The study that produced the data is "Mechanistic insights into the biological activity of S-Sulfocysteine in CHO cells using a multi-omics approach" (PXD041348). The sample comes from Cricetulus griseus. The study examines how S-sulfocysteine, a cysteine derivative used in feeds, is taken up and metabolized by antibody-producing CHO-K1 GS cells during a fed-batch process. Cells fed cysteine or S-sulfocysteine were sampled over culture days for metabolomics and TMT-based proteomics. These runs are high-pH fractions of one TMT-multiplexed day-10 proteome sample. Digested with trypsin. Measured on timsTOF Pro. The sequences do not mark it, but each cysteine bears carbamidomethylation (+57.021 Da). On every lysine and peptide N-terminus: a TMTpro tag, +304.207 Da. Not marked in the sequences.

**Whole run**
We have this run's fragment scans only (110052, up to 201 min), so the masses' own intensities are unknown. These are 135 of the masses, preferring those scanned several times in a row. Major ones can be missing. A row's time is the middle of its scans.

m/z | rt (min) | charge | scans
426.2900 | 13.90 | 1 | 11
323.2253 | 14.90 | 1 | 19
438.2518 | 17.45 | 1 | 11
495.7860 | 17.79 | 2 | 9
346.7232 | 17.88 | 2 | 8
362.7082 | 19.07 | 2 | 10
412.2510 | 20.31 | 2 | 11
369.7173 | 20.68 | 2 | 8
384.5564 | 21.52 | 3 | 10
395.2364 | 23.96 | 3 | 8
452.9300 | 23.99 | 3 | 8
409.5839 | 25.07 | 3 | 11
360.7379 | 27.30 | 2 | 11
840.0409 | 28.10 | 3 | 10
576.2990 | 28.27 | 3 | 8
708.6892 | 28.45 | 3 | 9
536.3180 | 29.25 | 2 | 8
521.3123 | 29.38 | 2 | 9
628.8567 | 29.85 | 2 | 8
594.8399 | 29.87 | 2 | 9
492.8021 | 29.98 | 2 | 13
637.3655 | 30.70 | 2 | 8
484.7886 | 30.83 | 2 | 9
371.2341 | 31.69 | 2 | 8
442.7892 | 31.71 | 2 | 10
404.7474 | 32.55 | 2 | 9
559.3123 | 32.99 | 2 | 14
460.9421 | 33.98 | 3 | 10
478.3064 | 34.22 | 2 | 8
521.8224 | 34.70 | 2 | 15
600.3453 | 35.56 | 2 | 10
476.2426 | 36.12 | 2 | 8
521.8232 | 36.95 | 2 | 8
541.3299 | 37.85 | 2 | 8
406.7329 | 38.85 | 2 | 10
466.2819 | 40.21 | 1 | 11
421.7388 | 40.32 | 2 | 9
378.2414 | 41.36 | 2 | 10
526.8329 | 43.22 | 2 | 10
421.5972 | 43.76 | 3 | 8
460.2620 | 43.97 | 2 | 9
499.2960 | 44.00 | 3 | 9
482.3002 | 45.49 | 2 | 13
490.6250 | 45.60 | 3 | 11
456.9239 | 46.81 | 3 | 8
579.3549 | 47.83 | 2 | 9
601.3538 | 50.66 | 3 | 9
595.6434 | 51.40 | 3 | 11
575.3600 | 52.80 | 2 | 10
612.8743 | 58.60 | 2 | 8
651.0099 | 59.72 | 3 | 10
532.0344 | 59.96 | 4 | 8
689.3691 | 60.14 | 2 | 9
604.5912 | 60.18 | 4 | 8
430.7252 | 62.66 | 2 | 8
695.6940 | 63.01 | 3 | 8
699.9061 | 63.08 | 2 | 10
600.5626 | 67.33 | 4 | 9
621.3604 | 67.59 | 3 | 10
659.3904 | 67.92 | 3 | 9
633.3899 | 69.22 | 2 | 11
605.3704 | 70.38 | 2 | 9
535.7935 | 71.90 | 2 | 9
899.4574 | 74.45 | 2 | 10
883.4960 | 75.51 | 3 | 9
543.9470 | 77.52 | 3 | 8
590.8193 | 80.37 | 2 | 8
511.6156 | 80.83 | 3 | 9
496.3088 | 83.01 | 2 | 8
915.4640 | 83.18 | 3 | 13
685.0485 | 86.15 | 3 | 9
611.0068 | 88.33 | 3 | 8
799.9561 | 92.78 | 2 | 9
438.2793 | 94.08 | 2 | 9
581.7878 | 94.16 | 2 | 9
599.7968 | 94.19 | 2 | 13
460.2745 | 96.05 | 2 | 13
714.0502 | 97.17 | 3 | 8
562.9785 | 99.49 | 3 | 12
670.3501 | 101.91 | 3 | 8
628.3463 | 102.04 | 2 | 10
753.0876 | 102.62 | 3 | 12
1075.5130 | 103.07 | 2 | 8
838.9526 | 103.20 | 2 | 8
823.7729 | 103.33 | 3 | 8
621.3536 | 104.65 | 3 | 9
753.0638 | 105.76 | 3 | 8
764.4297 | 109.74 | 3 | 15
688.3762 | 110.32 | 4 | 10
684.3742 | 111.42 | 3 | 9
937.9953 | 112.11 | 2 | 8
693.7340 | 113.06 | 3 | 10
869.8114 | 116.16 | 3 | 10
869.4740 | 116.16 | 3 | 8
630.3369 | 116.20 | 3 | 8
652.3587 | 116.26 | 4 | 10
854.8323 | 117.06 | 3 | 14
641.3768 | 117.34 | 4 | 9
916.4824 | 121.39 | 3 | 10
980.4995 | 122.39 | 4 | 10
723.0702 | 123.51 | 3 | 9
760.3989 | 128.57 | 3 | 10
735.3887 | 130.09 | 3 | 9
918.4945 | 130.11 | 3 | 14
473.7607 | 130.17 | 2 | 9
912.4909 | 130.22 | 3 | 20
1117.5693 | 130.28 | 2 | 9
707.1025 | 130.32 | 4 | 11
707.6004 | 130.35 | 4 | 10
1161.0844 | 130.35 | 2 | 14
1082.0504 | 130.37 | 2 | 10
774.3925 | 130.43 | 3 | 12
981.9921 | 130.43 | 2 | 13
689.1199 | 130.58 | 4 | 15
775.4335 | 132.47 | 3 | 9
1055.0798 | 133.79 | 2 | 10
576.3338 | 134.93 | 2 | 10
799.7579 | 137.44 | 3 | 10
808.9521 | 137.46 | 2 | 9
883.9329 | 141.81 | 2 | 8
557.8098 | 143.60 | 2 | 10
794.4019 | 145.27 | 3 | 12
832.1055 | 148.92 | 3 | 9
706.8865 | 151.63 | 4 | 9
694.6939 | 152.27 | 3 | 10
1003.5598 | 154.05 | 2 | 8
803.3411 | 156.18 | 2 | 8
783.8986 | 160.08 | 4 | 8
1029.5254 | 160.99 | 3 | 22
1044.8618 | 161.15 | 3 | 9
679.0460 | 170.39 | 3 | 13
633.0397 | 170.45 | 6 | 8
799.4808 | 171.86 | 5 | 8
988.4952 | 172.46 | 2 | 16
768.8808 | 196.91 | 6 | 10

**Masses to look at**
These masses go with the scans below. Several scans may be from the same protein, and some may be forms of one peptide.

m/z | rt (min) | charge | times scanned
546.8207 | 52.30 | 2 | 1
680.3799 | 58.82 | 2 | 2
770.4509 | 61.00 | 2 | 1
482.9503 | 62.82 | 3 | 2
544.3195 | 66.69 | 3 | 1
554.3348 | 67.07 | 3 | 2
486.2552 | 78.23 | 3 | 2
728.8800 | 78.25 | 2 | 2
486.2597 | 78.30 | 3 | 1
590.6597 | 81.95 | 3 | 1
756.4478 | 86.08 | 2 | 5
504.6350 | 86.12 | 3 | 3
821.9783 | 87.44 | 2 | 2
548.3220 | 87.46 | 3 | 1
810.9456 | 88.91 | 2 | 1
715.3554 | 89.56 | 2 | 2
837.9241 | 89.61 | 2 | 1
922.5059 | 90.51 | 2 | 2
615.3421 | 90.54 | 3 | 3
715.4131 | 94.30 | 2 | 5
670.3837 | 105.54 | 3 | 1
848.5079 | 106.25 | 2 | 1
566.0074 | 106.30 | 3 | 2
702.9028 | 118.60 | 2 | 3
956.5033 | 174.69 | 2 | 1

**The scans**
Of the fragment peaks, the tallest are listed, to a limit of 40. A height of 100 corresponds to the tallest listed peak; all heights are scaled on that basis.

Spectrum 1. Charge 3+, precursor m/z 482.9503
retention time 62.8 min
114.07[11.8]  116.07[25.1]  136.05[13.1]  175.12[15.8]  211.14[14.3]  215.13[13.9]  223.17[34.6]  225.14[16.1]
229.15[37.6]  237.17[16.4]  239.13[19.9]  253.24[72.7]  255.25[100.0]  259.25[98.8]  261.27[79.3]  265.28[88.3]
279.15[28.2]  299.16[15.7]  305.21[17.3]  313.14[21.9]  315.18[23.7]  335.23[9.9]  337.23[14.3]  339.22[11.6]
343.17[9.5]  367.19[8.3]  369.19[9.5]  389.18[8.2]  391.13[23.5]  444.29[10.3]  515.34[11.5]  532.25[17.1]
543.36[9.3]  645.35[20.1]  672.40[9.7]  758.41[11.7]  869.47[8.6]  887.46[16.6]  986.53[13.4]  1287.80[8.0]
Likeliest peptide: RVELLNENR (confidence 90%)
Peaks accounted for: 175.12 [y1]; 532.25 [y4]; 758.41 [y6]; 887.46 [y7]; 986.53 [y8]; 543.36 [b2-NH3]; 672.40 [b3-NH3]; 305.21 [whole tag]

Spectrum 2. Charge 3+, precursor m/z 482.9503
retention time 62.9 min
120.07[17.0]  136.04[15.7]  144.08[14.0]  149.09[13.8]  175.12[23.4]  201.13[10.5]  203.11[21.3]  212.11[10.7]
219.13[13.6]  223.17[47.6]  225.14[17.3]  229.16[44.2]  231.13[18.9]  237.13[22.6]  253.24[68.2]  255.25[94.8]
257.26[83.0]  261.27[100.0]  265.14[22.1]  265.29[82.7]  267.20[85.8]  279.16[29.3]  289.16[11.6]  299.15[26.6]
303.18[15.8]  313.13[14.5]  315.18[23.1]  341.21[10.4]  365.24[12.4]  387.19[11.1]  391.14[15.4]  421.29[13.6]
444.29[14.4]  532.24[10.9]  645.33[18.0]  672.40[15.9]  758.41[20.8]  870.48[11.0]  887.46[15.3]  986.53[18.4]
Same precursor as scan 1 and at about the same time. The peaks in common include scan 1's y1, y4, y6, y7 and y8.
Likeliest peptide: RVELLNENR (confidence 90%)
Peaks accounted for: 175.12 [y1]; 289.16 [y2]; 532.24 [y4]; 645.33 [y5]; 758.41 [y6]; 887.46 [y7]; 986.53 [y8]; 672.40 [b3-NH3]

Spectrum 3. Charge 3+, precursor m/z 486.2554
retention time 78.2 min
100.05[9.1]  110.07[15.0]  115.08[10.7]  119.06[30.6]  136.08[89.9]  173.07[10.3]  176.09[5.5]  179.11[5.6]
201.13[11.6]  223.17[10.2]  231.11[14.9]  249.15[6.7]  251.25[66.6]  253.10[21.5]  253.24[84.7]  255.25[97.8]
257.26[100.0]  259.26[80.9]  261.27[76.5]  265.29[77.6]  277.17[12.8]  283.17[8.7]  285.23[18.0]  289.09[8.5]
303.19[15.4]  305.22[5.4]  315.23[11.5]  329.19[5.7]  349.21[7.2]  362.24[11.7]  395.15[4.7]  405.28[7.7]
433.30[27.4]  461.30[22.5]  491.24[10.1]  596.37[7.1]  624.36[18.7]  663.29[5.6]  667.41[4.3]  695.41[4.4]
Likeliest peptide: GVYAVGDVCGR (confidence 99%)
Peaks accounted for: 491.24 [y4]; 663.29 [y6]; 362.24 [b1]; 461.30 [b2]; 624.36 [b3]; 695.41 [b4]; 596.37 [a3]; 667.41 [a4]; 136.08 [imm Y]; 305.22 [whole tag]

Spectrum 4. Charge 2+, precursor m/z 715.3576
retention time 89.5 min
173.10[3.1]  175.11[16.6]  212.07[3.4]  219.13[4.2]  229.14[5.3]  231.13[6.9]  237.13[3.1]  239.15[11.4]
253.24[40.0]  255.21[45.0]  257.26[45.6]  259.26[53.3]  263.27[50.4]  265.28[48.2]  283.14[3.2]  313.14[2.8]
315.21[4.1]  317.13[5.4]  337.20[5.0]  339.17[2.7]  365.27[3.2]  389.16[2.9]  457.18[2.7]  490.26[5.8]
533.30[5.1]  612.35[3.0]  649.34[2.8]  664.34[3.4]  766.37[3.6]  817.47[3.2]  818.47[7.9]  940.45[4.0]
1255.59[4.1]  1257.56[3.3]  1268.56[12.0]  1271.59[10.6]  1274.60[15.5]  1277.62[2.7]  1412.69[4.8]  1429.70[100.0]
Likeliest peptide: NNMFEISDR (confidence 90%)
Peaks accounted for: 490.26 [y4]; 766.37 [y6]; 533.30 [b2]; 664.34 [b3]; 940.45 [b5]; 1255.59 [b8]; 237.13 [y4-NH3^2+]; 1429.70 [p]

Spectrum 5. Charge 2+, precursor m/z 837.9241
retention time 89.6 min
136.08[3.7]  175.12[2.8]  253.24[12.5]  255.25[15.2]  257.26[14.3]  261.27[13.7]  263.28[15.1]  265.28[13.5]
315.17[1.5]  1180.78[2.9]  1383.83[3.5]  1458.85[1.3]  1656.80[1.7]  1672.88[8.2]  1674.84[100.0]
Likeliest peptide: CESSYLQQLSR (confidence 60%)
Peaks accounted for: 175.12 [y1]; 1674.84 [p]; 136.08 [imm Y]

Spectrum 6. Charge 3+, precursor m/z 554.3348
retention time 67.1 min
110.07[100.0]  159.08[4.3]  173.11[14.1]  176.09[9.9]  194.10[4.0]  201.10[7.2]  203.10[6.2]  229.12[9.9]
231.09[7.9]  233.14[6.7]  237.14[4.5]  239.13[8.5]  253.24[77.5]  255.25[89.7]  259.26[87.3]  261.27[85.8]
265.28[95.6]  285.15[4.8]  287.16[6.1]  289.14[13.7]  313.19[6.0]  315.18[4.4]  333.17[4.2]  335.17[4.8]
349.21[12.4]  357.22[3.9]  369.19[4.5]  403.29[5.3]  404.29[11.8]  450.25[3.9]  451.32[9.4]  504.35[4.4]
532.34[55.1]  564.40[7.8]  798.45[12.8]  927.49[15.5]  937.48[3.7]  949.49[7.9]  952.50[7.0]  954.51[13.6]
Likeliest peptide: VQHEEAVIK (confidence 99%)
Peaks accounted for: 451.32 [y1]; 564.40 [y2]; 404.29 [b1]; 532.34 [b2]; 798.45 [b4]; 927.49 [b5]; 504.35 [a2]; 110.07 [imm H]

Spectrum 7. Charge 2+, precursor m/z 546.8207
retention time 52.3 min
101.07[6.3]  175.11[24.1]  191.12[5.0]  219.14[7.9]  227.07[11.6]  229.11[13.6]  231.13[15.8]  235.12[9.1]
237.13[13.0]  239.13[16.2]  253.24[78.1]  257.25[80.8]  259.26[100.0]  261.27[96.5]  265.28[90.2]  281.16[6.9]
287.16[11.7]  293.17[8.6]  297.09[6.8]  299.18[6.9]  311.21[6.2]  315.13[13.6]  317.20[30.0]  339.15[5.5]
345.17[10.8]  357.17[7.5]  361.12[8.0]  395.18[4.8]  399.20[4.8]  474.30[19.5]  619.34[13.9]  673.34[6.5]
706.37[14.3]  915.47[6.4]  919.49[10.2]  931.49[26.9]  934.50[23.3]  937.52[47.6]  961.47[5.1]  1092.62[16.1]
Likeliest peptide: AQDSVLR (confidence 90%)
Peaks accounted for: 474.30 [y4]; 619.34 [b3]; 706.37 [b4]

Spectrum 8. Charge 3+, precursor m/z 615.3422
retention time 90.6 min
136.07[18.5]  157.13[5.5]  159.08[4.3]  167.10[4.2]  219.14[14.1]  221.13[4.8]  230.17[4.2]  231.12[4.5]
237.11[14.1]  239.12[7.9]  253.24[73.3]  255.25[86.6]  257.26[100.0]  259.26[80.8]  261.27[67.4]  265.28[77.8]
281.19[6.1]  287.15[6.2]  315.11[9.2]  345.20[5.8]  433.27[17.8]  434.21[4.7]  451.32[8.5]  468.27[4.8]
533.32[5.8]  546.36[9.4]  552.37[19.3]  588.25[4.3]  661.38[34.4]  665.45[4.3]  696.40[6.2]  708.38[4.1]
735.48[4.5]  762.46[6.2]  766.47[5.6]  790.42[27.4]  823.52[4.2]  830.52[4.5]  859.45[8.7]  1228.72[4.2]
Likeliest peptide: QLDECASAITK (confidence 99%)
Peaks accounted for: 451.32 [y1]; 552.37 [y2]; 665.45 [y3]; 823.52 [y5]; 433.27 [b1]; 546.36 [b2]; 661.38 [b3]; 790.42 [b4]

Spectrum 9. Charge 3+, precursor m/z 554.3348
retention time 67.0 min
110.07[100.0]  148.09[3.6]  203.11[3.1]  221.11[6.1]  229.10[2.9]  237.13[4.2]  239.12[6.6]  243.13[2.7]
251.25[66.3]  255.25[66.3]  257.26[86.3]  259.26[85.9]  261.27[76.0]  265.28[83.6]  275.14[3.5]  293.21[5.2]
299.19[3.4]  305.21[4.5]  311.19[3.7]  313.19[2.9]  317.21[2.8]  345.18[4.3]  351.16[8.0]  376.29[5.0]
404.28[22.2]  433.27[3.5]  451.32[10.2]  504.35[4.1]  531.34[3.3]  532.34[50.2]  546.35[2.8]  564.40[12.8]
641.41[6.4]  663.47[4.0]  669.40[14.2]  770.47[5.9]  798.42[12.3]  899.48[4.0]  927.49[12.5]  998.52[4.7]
The same precursor as scan 6 and at about the same time. Recurring here: that scan's b1, b2, b5, y1 and y2.
Likeliest peptide: VQHEEAVIK (confidence 99%)
Peaks accounted for: 451.32 [y1]; 564.40 [y2]; 663.47 [y3]; 404.28 [b1]; 532.34 [b2]; 669.40 [b3]; 927.49 [b5]; 998.52 [b6]; 376.29 [a1]; 504.35 [a2]; 641.41 [a3]; 110.07 [imm H]; 305.21 [whole tag]

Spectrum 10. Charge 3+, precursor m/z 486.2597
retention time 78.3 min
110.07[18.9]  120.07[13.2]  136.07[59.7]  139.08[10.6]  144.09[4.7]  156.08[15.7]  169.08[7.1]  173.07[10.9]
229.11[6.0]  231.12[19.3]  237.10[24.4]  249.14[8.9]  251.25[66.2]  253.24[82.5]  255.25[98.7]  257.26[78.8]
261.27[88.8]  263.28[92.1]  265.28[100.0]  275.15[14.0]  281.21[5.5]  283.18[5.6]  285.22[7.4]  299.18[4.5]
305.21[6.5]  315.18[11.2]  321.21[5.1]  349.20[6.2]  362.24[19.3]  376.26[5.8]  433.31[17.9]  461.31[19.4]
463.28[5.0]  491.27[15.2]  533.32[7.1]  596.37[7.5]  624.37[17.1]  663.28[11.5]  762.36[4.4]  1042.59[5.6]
The same precursor as scan 3 and at about the same time. The peaks in common include scan 3's b1, b2, b3 and y6.
Likeliest peptide: GVYAVGDVCGR (confidence 90%)
Peaks accounted for: 663.28 [y6]; 762.36 [y7]; 362.24 [b1]; 461.31 [b2]; 624.37 [b3]; 433.31 [a2]; 596.37 [a3]; 136.07 [imm Y]; 305.21 [whole tag]

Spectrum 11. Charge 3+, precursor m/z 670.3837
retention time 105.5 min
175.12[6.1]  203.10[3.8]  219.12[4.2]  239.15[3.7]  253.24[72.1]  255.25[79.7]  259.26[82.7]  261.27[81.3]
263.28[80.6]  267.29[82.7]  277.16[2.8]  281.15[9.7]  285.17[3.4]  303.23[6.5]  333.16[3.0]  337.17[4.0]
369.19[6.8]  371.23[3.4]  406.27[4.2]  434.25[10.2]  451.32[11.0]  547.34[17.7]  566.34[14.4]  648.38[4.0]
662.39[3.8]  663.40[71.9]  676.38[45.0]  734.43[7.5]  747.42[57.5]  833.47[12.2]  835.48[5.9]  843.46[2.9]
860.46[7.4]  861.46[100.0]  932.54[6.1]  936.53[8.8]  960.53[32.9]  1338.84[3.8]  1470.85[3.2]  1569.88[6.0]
Likeliest peptide: ELEANVITTAPDK (confidence 99%)
Peaks accounted for: 451.32 [y1]; 566.34 [y2]; 663.40 [y3]; 734.43 [y4]; 835.48 [y5]; 936.53 [y6]; 434.25 [b1]; 547.34 [b2]; 676.38 [b3]; 747.42 [b4]; 861.46 [b5]; 960.53 [b6]; 648.38 [a3]; 833.47 [a5]; 932.54 [a6]

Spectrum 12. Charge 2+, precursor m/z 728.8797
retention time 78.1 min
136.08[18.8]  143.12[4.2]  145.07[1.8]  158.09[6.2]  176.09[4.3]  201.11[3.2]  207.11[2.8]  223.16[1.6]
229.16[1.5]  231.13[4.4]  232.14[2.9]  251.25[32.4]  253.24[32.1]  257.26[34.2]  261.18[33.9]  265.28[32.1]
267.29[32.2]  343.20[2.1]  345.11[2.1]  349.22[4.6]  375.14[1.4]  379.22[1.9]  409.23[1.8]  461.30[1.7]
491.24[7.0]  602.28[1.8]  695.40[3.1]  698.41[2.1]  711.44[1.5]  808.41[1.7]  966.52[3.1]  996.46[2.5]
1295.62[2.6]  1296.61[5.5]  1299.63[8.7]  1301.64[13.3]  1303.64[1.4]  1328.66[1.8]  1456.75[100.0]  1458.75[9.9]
The same neutral mass as scan 3, at another charge and at about the same time. Recurring here: scan 3's b2, b4 and y4.
Likeliest peptide: GVYAVGDVCGR (confidence 90%)
Peaks accounted for: 232.14 [y2]; 491.24 [y4]; 996.46 [y9]; 461.30 [b2]; 695.40 [b4]; 966.52 [b7]; 158.09 [y1-NH3]; 375.14 [y3-NH3]; 1456.75 [p]; 136.08 [imm Y]

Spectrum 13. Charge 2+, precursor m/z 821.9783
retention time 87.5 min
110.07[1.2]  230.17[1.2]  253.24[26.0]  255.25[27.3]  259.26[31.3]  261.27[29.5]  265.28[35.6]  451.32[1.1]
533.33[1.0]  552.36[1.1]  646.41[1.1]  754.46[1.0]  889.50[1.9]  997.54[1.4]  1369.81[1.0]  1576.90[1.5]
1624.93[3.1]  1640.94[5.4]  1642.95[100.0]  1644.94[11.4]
Likeliest peptide: DIINETTTK (confidence 90%)
Peaks accounted for: 451.32 [y1]; 552.36 [y2]; 754.46 [y4]; 997.54 [y6]; 533.33 [b2]; 646.41 [b3]; 889.50 [b5]; 1642.95 [p]

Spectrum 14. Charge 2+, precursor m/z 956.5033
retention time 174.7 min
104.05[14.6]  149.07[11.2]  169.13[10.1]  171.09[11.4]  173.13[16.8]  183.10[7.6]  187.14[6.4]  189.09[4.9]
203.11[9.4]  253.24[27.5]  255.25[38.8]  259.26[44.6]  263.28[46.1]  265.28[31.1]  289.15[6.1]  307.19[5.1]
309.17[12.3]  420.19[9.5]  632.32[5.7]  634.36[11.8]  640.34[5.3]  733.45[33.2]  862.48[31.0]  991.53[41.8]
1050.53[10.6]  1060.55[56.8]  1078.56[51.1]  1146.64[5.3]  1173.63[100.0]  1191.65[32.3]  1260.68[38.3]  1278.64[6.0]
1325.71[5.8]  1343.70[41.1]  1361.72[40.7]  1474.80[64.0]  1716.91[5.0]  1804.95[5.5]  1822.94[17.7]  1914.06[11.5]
Likeliest peptide: LSEVEESISTLMQAA (confidence 99%)
Peaks accounted for: 289.15 [y3]; 420.19 [y4]; 1050.53 [y10]; 1278.64 [y12]; 733.45 [b4]; 862.48 [b5]; 991.53 [b6]; 1078.56 [b7]; 1191.65 [b8]; 1822.94 [b14]; 1060.55 [b7-H2O]; 1173.63 [b8-H2O]; 1260.68 [b9-H2O]; 1361.72 [b10-H2O]; 1474.80 [b11-H2O]; 1804.95 [b14-H2O]; 104.05 [imm M]

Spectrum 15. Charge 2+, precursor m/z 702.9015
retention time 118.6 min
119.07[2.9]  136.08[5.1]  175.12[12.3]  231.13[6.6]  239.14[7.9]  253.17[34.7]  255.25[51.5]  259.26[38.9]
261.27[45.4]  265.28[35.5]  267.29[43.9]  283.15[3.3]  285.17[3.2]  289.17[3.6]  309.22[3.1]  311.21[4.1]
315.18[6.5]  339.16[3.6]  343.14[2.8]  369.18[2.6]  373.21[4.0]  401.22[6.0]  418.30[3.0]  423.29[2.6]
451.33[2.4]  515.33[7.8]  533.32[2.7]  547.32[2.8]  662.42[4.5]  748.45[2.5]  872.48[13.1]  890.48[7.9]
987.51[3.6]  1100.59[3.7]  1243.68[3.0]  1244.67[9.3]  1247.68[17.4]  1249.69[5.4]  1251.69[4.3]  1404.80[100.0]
Likeliest peptide: LDLEDVQLR (confidence 90%)
Peaks accounted for: 175.12 [y1]; 515.33 [y4]; 872.48 [y7]; 987.51 [y8]; 418.30 [b1]; 533.32 [b2]; 890.48 [b5]; 1100.59 [b7-NH3]; 1404.80 [p]

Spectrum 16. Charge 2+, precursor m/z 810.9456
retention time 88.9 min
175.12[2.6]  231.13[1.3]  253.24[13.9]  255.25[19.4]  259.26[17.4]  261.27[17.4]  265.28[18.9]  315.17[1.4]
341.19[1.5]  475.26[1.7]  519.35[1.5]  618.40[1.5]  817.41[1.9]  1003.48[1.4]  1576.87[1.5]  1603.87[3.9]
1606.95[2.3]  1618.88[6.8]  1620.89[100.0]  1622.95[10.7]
Likeliest peptide: TLVADNLDQATR (confidence 90%)
Peaks accounted for: 175.12 [y1]; 475.26 [y4]; 817.41 [y7]; 1003.48 [y9]; 519.35 [b2]; 1620.89 [p]

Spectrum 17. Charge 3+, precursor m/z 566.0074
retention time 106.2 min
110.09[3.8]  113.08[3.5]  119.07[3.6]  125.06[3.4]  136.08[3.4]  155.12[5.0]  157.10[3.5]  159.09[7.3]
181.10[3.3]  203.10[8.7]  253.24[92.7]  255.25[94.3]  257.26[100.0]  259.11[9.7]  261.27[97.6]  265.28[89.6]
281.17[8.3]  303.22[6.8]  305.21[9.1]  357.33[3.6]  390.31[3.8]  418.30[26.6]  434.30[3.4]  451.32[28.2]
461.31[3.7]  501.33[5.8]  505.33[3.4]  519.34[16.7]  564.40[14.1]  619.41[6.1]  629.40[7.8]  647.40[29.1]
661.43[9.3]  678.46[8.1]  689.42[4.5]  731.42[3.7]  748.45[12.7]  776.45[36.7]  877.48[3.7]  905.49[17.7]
Likeliest peptide: LTQEEINLK (confidence 99%)
Peaks accounted for: 451.32 [y1]; 564.40 [y2]; 418.30 [b1]; 519.34 [b2]; 647.40 [b3]; 776.45 [b4]; 905.49 [b5]; 434.30 [y1-NH3]; 501.33 [b2-H2O]; 629.40 [b3-H2O]; 390.31 [a1]; 619.41 [a3]; 748.45 [a4]; 305.21 [whole tag]

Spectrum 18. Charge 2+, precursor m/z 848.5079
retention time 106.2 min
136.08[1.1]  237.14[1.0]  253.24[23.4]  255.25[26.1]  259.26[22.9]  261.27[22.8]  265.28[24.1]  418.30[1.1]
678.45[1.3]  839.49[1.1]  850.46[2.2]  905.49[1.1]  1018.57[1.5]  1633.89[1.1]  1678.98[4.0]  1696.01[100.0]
Likeliest peptide: LTQEEINLK (confidence 90%)
Peaks accounted for: 678.45 [y3]; 418.30 [b1]; 905.49 [b5]; 1018.57 [b6]; 839.49 [p-H2O^2+]; 1696.01 [p]

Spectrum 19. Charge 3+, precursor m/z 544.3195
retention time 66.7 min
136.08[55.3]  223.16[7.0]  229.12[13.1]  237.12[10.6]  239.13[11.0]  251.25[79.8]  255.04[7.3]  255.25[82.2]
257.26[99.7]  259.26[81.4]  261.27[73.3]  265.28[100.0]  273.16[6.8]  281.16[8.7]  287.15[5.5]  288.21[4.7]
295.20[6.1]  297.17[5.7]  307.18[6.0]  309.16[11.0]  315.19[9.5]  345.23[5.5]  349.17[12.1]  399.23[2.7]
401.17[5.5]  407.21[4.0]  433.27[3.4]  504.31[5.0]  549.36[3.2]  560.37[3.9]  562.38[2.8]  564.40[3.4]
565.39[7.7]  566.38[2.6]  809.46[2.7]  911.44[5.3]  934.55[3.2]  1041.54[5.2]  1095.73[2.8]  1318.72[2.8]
Likeliest peptide: QAYEDLRK (confidence 85%)
Peaks accounted for: 433.27 [b1]; 504.31 [b2]; 911.44 [b5]; 136.08 [imm Y]

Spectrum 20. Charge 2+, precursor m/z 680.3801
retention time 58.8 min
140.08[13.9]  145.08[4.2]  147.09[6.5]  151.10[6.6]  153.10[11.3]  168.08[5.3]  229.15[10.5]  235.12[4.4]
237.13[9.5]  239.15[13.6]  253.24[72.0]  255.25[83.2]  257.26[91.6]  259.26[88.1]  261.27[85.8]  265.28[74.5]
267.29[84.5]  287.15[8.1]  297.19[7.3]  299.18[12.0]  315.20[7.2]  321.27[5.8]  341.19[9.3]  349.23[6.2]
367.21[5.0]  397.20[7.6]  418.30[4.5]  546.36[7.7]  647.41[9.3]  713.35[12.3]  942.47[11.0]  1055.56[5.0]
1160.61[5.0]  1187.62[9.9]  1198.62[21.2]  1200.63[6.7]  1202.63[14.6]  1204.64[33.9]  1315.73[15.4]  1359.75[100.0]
Likeliest peptide: IQTPENTPR (confidence 90%)
Peaks accounted for: 713.35 [y6]; 942.47 [y8]; 418.30 [b1]; 546.36 [b2]; 647.41 [b3]; 1359.75 [p]

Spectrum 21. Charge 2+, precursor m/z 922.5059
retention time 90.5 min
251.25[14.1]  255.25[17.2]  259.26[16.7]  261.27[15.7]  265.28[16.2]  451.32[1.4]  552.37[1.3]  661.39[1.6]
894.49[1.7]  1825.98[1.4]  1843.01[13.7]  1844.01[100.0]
The same neutral mass as scan 8, at another charge and at about the same time. Recurring here: that scan's b3, y1 and y2.
Likeliest peptide: QLDECASAITK (confidence 90%)
Peaks accounted for: 451.32 [y1]; 552.37 [y2]; 661.39 [b3]; 1844.01 [p]

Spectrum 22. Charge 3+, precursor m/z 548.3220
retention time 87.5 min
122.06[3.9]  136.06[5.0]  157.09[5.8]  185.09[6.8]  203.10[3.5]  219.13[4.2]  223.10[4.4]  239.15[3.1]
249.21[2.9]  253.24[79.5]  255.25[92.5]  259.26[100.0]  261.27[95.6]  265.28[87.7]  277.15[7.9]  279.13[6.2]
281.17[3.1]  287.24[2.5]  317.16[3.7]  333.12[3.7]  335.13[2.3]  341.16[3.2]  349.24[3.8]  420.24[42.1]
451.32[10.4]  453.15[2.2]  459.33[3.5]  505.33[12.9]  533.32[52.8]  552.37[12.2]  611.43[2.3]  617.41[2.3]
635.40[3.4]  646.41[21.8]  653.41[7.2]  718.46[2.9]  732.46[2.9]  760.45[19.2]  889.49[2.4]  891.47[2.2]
Same neutral mass as scan 13, in a different charge state and at about the same time. Shared peaks include scan 13's b2, b3, b5, y1 and y2.
Likeliest peptide: DIINETTTK (confidence 99%)
Peaks accounted for: 451.32 [y1]; 552.37 [y2]; 653.41 [y3]; 420.24 [b1]; 533.32 [b2]; 646.41 [b3]; 760.45 [b4]; 889.49 [b5]; 635.40 [y3-H2O]; 505.33 [a2]; 732.46 [a4]

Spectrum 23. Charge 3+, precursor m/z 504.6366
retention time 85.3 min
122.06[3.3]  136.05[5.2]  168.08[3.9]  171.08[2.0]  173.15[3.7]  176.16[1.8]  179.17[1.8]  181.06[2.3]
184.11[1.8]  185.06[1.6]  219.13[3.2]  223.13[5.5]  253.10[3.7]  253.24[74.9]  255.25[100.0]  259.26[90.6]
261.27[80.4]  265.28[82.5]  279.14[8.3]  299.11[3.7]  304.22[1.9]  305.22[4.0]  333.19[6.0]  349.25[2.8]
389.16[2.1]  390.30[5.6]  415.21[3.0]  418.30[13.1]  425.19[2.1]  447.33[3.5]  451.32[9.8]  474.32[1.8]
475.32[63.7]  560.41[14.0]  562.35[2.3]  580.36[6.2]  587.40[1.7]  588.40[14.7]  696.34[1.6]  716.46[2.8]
Likeliest peptide: LGIQTDEK (confidence 99%)
Peaks accounted for: 451.32 [y1]; 580.36 [y2]; 418.30 [b1]; 475.32 [b2]; 588.40 [b3]; 716.46 [b4]; 562.35 [y2-H2O]; 390.30 [a1]; 447.33 [a2]; 560.41 [a3]; 305.22 [whole tag]

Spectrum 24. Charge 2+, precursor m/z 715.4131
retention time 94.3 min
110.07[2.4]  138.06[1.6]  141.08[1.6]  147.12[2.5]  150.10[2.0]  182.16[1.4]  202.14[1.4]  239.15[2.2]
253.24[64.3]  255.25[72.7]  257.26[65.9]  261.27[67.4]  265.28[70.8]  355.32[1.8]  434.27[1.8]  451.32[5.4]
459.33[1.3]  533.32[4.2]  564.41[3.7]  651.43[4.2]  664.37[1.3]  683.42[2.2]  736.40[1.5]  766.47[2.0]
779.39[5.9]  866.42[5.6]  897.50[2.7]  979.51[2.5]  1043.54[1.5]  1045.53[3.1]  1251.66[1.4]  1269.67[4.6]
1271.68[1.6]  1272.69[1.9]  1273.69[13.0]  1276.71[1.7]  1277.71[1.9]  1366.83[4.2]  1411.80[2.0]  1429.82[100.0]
Likeliest peptide: EVMDSLK (confidence 90%)
Peaks accounted for: 451.32 [y1]; 564.41 [y2]; 651.43 [y3]; 766.47 [y4]; 897.50 [y5]; 533.32 [b2]; 664.37 [b3]; 779.39 [b4]; 866.42 [b5]; 979.51 [b6]; 1429.82 [p]

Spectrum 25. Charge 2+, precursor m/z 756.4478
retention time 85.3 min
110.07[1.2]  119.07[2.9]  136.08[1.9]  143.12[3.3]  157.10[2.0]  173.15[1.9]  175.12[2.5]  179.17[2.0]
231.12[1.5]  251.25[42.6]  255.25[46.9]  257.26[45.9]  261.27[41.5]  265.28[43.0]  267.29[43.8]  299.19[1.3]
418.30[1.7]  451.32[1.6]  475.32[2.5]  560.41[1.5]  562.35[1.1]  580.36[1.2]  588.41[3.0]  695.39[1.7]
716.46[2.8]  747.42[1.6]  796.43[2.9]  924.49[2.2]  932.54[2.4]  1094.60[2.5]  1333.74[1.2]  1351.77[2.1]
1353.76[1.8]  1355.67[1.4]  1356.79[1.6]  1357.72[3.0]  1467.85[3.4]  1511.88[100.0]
Same neutral mass as scan 23, in a different charge state and at about the same time. Shared peaks include scan 23's b1, b2, b3, b4, y1 and y2.
Likeliest peptide: LGIQTDEK (confidence 90%)
Peaks accounted for: 451.32 [y1]; 580.36 [y2]; 695.39 [y3]; 796.43 [y4]; 924.49 [y5]; 1094.60 [y7]; 418.30 [b1]; 475.32 [b2]; 588.41 [b3]; 716.46 [b4]; 932.54 [b6]; 562.35 [y2-H2O]; 560.41 [a3]; 1511.88 [p]

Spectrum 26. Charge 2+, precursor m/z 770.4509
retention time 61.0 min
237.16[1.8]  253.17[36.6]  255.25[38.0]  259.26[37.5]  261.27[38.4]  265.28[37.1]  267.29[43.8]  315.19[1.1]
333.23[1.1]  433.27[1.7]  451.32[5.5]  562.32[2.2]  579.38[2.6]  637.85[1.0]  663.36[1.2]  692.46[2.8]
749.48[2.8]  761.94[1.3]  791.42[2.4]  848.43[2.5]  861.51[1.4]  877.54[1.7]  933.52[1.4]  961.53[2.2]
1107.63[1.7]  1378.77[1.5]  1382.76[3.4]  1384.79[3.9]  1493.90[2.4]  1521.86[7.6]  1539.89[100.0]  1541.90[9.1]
Likeliest peptide: QETQGLQK (confidence 90%)
Peaks accounted for: 451.32 [y1]; 579.38 [y2]; 692.46 [y3]; 749.48 [y4]; 877.54 [y5]; 1107.63 [y7]; 433.27 [b1]; 562.32 [b2]; 663.36 [b3]; 791.42 [b4]; 848.43 [b5]; 961.53 [b6]; 761.94 [p-NH3^2+]; 1539.89 [p]

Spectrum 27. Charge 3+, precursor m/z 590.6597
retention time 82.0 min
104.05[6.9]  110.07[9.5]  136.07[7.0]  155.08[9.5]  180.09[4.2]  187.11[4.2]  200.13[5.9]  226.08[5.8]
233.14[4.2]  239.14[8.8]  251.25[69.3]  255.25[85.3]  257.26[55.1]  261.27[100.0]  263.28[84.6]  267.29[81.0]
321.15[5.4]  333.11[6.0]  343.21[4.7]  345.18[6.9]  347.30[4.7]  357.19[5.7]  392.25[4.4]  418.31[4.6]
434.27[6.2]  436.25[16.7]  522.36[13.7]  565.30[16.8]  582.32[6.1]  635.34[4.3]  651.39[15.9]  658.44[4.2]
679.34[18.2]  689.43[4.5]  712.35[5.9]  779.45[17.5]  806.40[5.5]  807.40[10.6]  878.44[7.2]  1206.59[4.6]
Likeliest peptide: MENQALQEAK (confidence 99%)
Peaks accounted for: 522.36 [y2]; 651.39 [y3]; 779.45 [y4]; 436.25 [b1]; 565.30 [b2]; 679.34 [b3]; 807.40 [b4]; 878.44 [b5]; 104.05 [imm M]

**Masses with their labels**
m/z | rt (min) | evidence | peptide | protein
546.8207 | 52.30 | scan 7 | AQDSVLR | Smc4
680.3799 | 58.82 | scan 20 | IQTPENTPR | Smc4
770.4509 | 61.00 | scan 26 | QETQGLQK | Smc4
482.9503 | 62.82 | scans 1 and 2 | RVELLNENR | Smc4
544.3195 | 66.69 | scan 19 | QAYEDLRK | Smc4
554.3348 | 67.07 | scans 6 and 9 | VQHEEAVIK | Smc4
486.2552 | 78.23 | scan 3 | GVYAVGDVCGR | Gsr
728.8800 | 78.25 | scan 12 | GVYAVGDVCGR | Gsr
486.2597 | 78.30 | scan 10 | GVYAVGDVCGR | Gsr
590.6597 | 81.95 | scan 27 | MENQALQEAK | Arfgef1
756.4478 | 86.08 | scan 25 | LGIQTDEK | Gsr
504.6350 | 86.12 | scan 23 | LGIQTDEK | Gsr
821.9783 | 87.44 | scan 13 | DIINETTTK | Smc4
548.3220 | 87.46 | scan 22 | DIINETTTK | Smc4
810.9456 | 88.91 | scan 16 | TLVADNLDQATR | Smc4
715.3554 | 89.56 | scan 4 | NNMFEISDR | Smc4
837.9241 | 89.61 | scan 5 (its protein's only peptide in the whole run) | CESSYLQQLSR (uncertain) | Gcfc2, if the peptide is right (rests on one peptide)
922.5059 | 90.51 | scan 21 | QLDECASAITK | Smc4
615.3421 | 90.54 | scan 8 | QLDECASAITK | Smc4
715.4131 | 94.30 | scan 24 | EVMDSLK | Smc4
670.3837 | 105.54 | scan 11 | ELEANVITTAPDK | Smc4
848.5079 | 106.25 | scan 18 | LTQEEINLK | Smc4
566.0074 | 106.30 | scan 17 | LTQEEINLK | Smc4
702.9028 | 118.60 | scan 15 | LDLEDVQLR | Smc4
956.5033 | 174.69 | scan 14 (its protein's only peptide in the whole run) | LSEVEESISTLMQAA | Commd1 (rests on one peptide)

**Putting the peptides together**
- Scans 1, 2, 4, 6, 7, 8, 9, 11, 13, 15, 16, 17, 18, 19, 20, 21, 22, 24 and 26: 14 peptides of Structural maintenance of chromosomes protein (Smc4, A0A8C2MZE3). These scans cover residues 271-279, 391-399, 435-443, 460-474, 563-571, 682-690, 713-724, 796-804, 839-851, 910-920, 935-941, 1120-1127 and 1251-1259 of its 1286 residues.
- Scans 3, 10, 12, 23 and 25: 2 peptides of Glutathione reductase (Gsr, A0A3L7IJ87). These scans cover residues 323-330 and 345-355 of its 498 residues.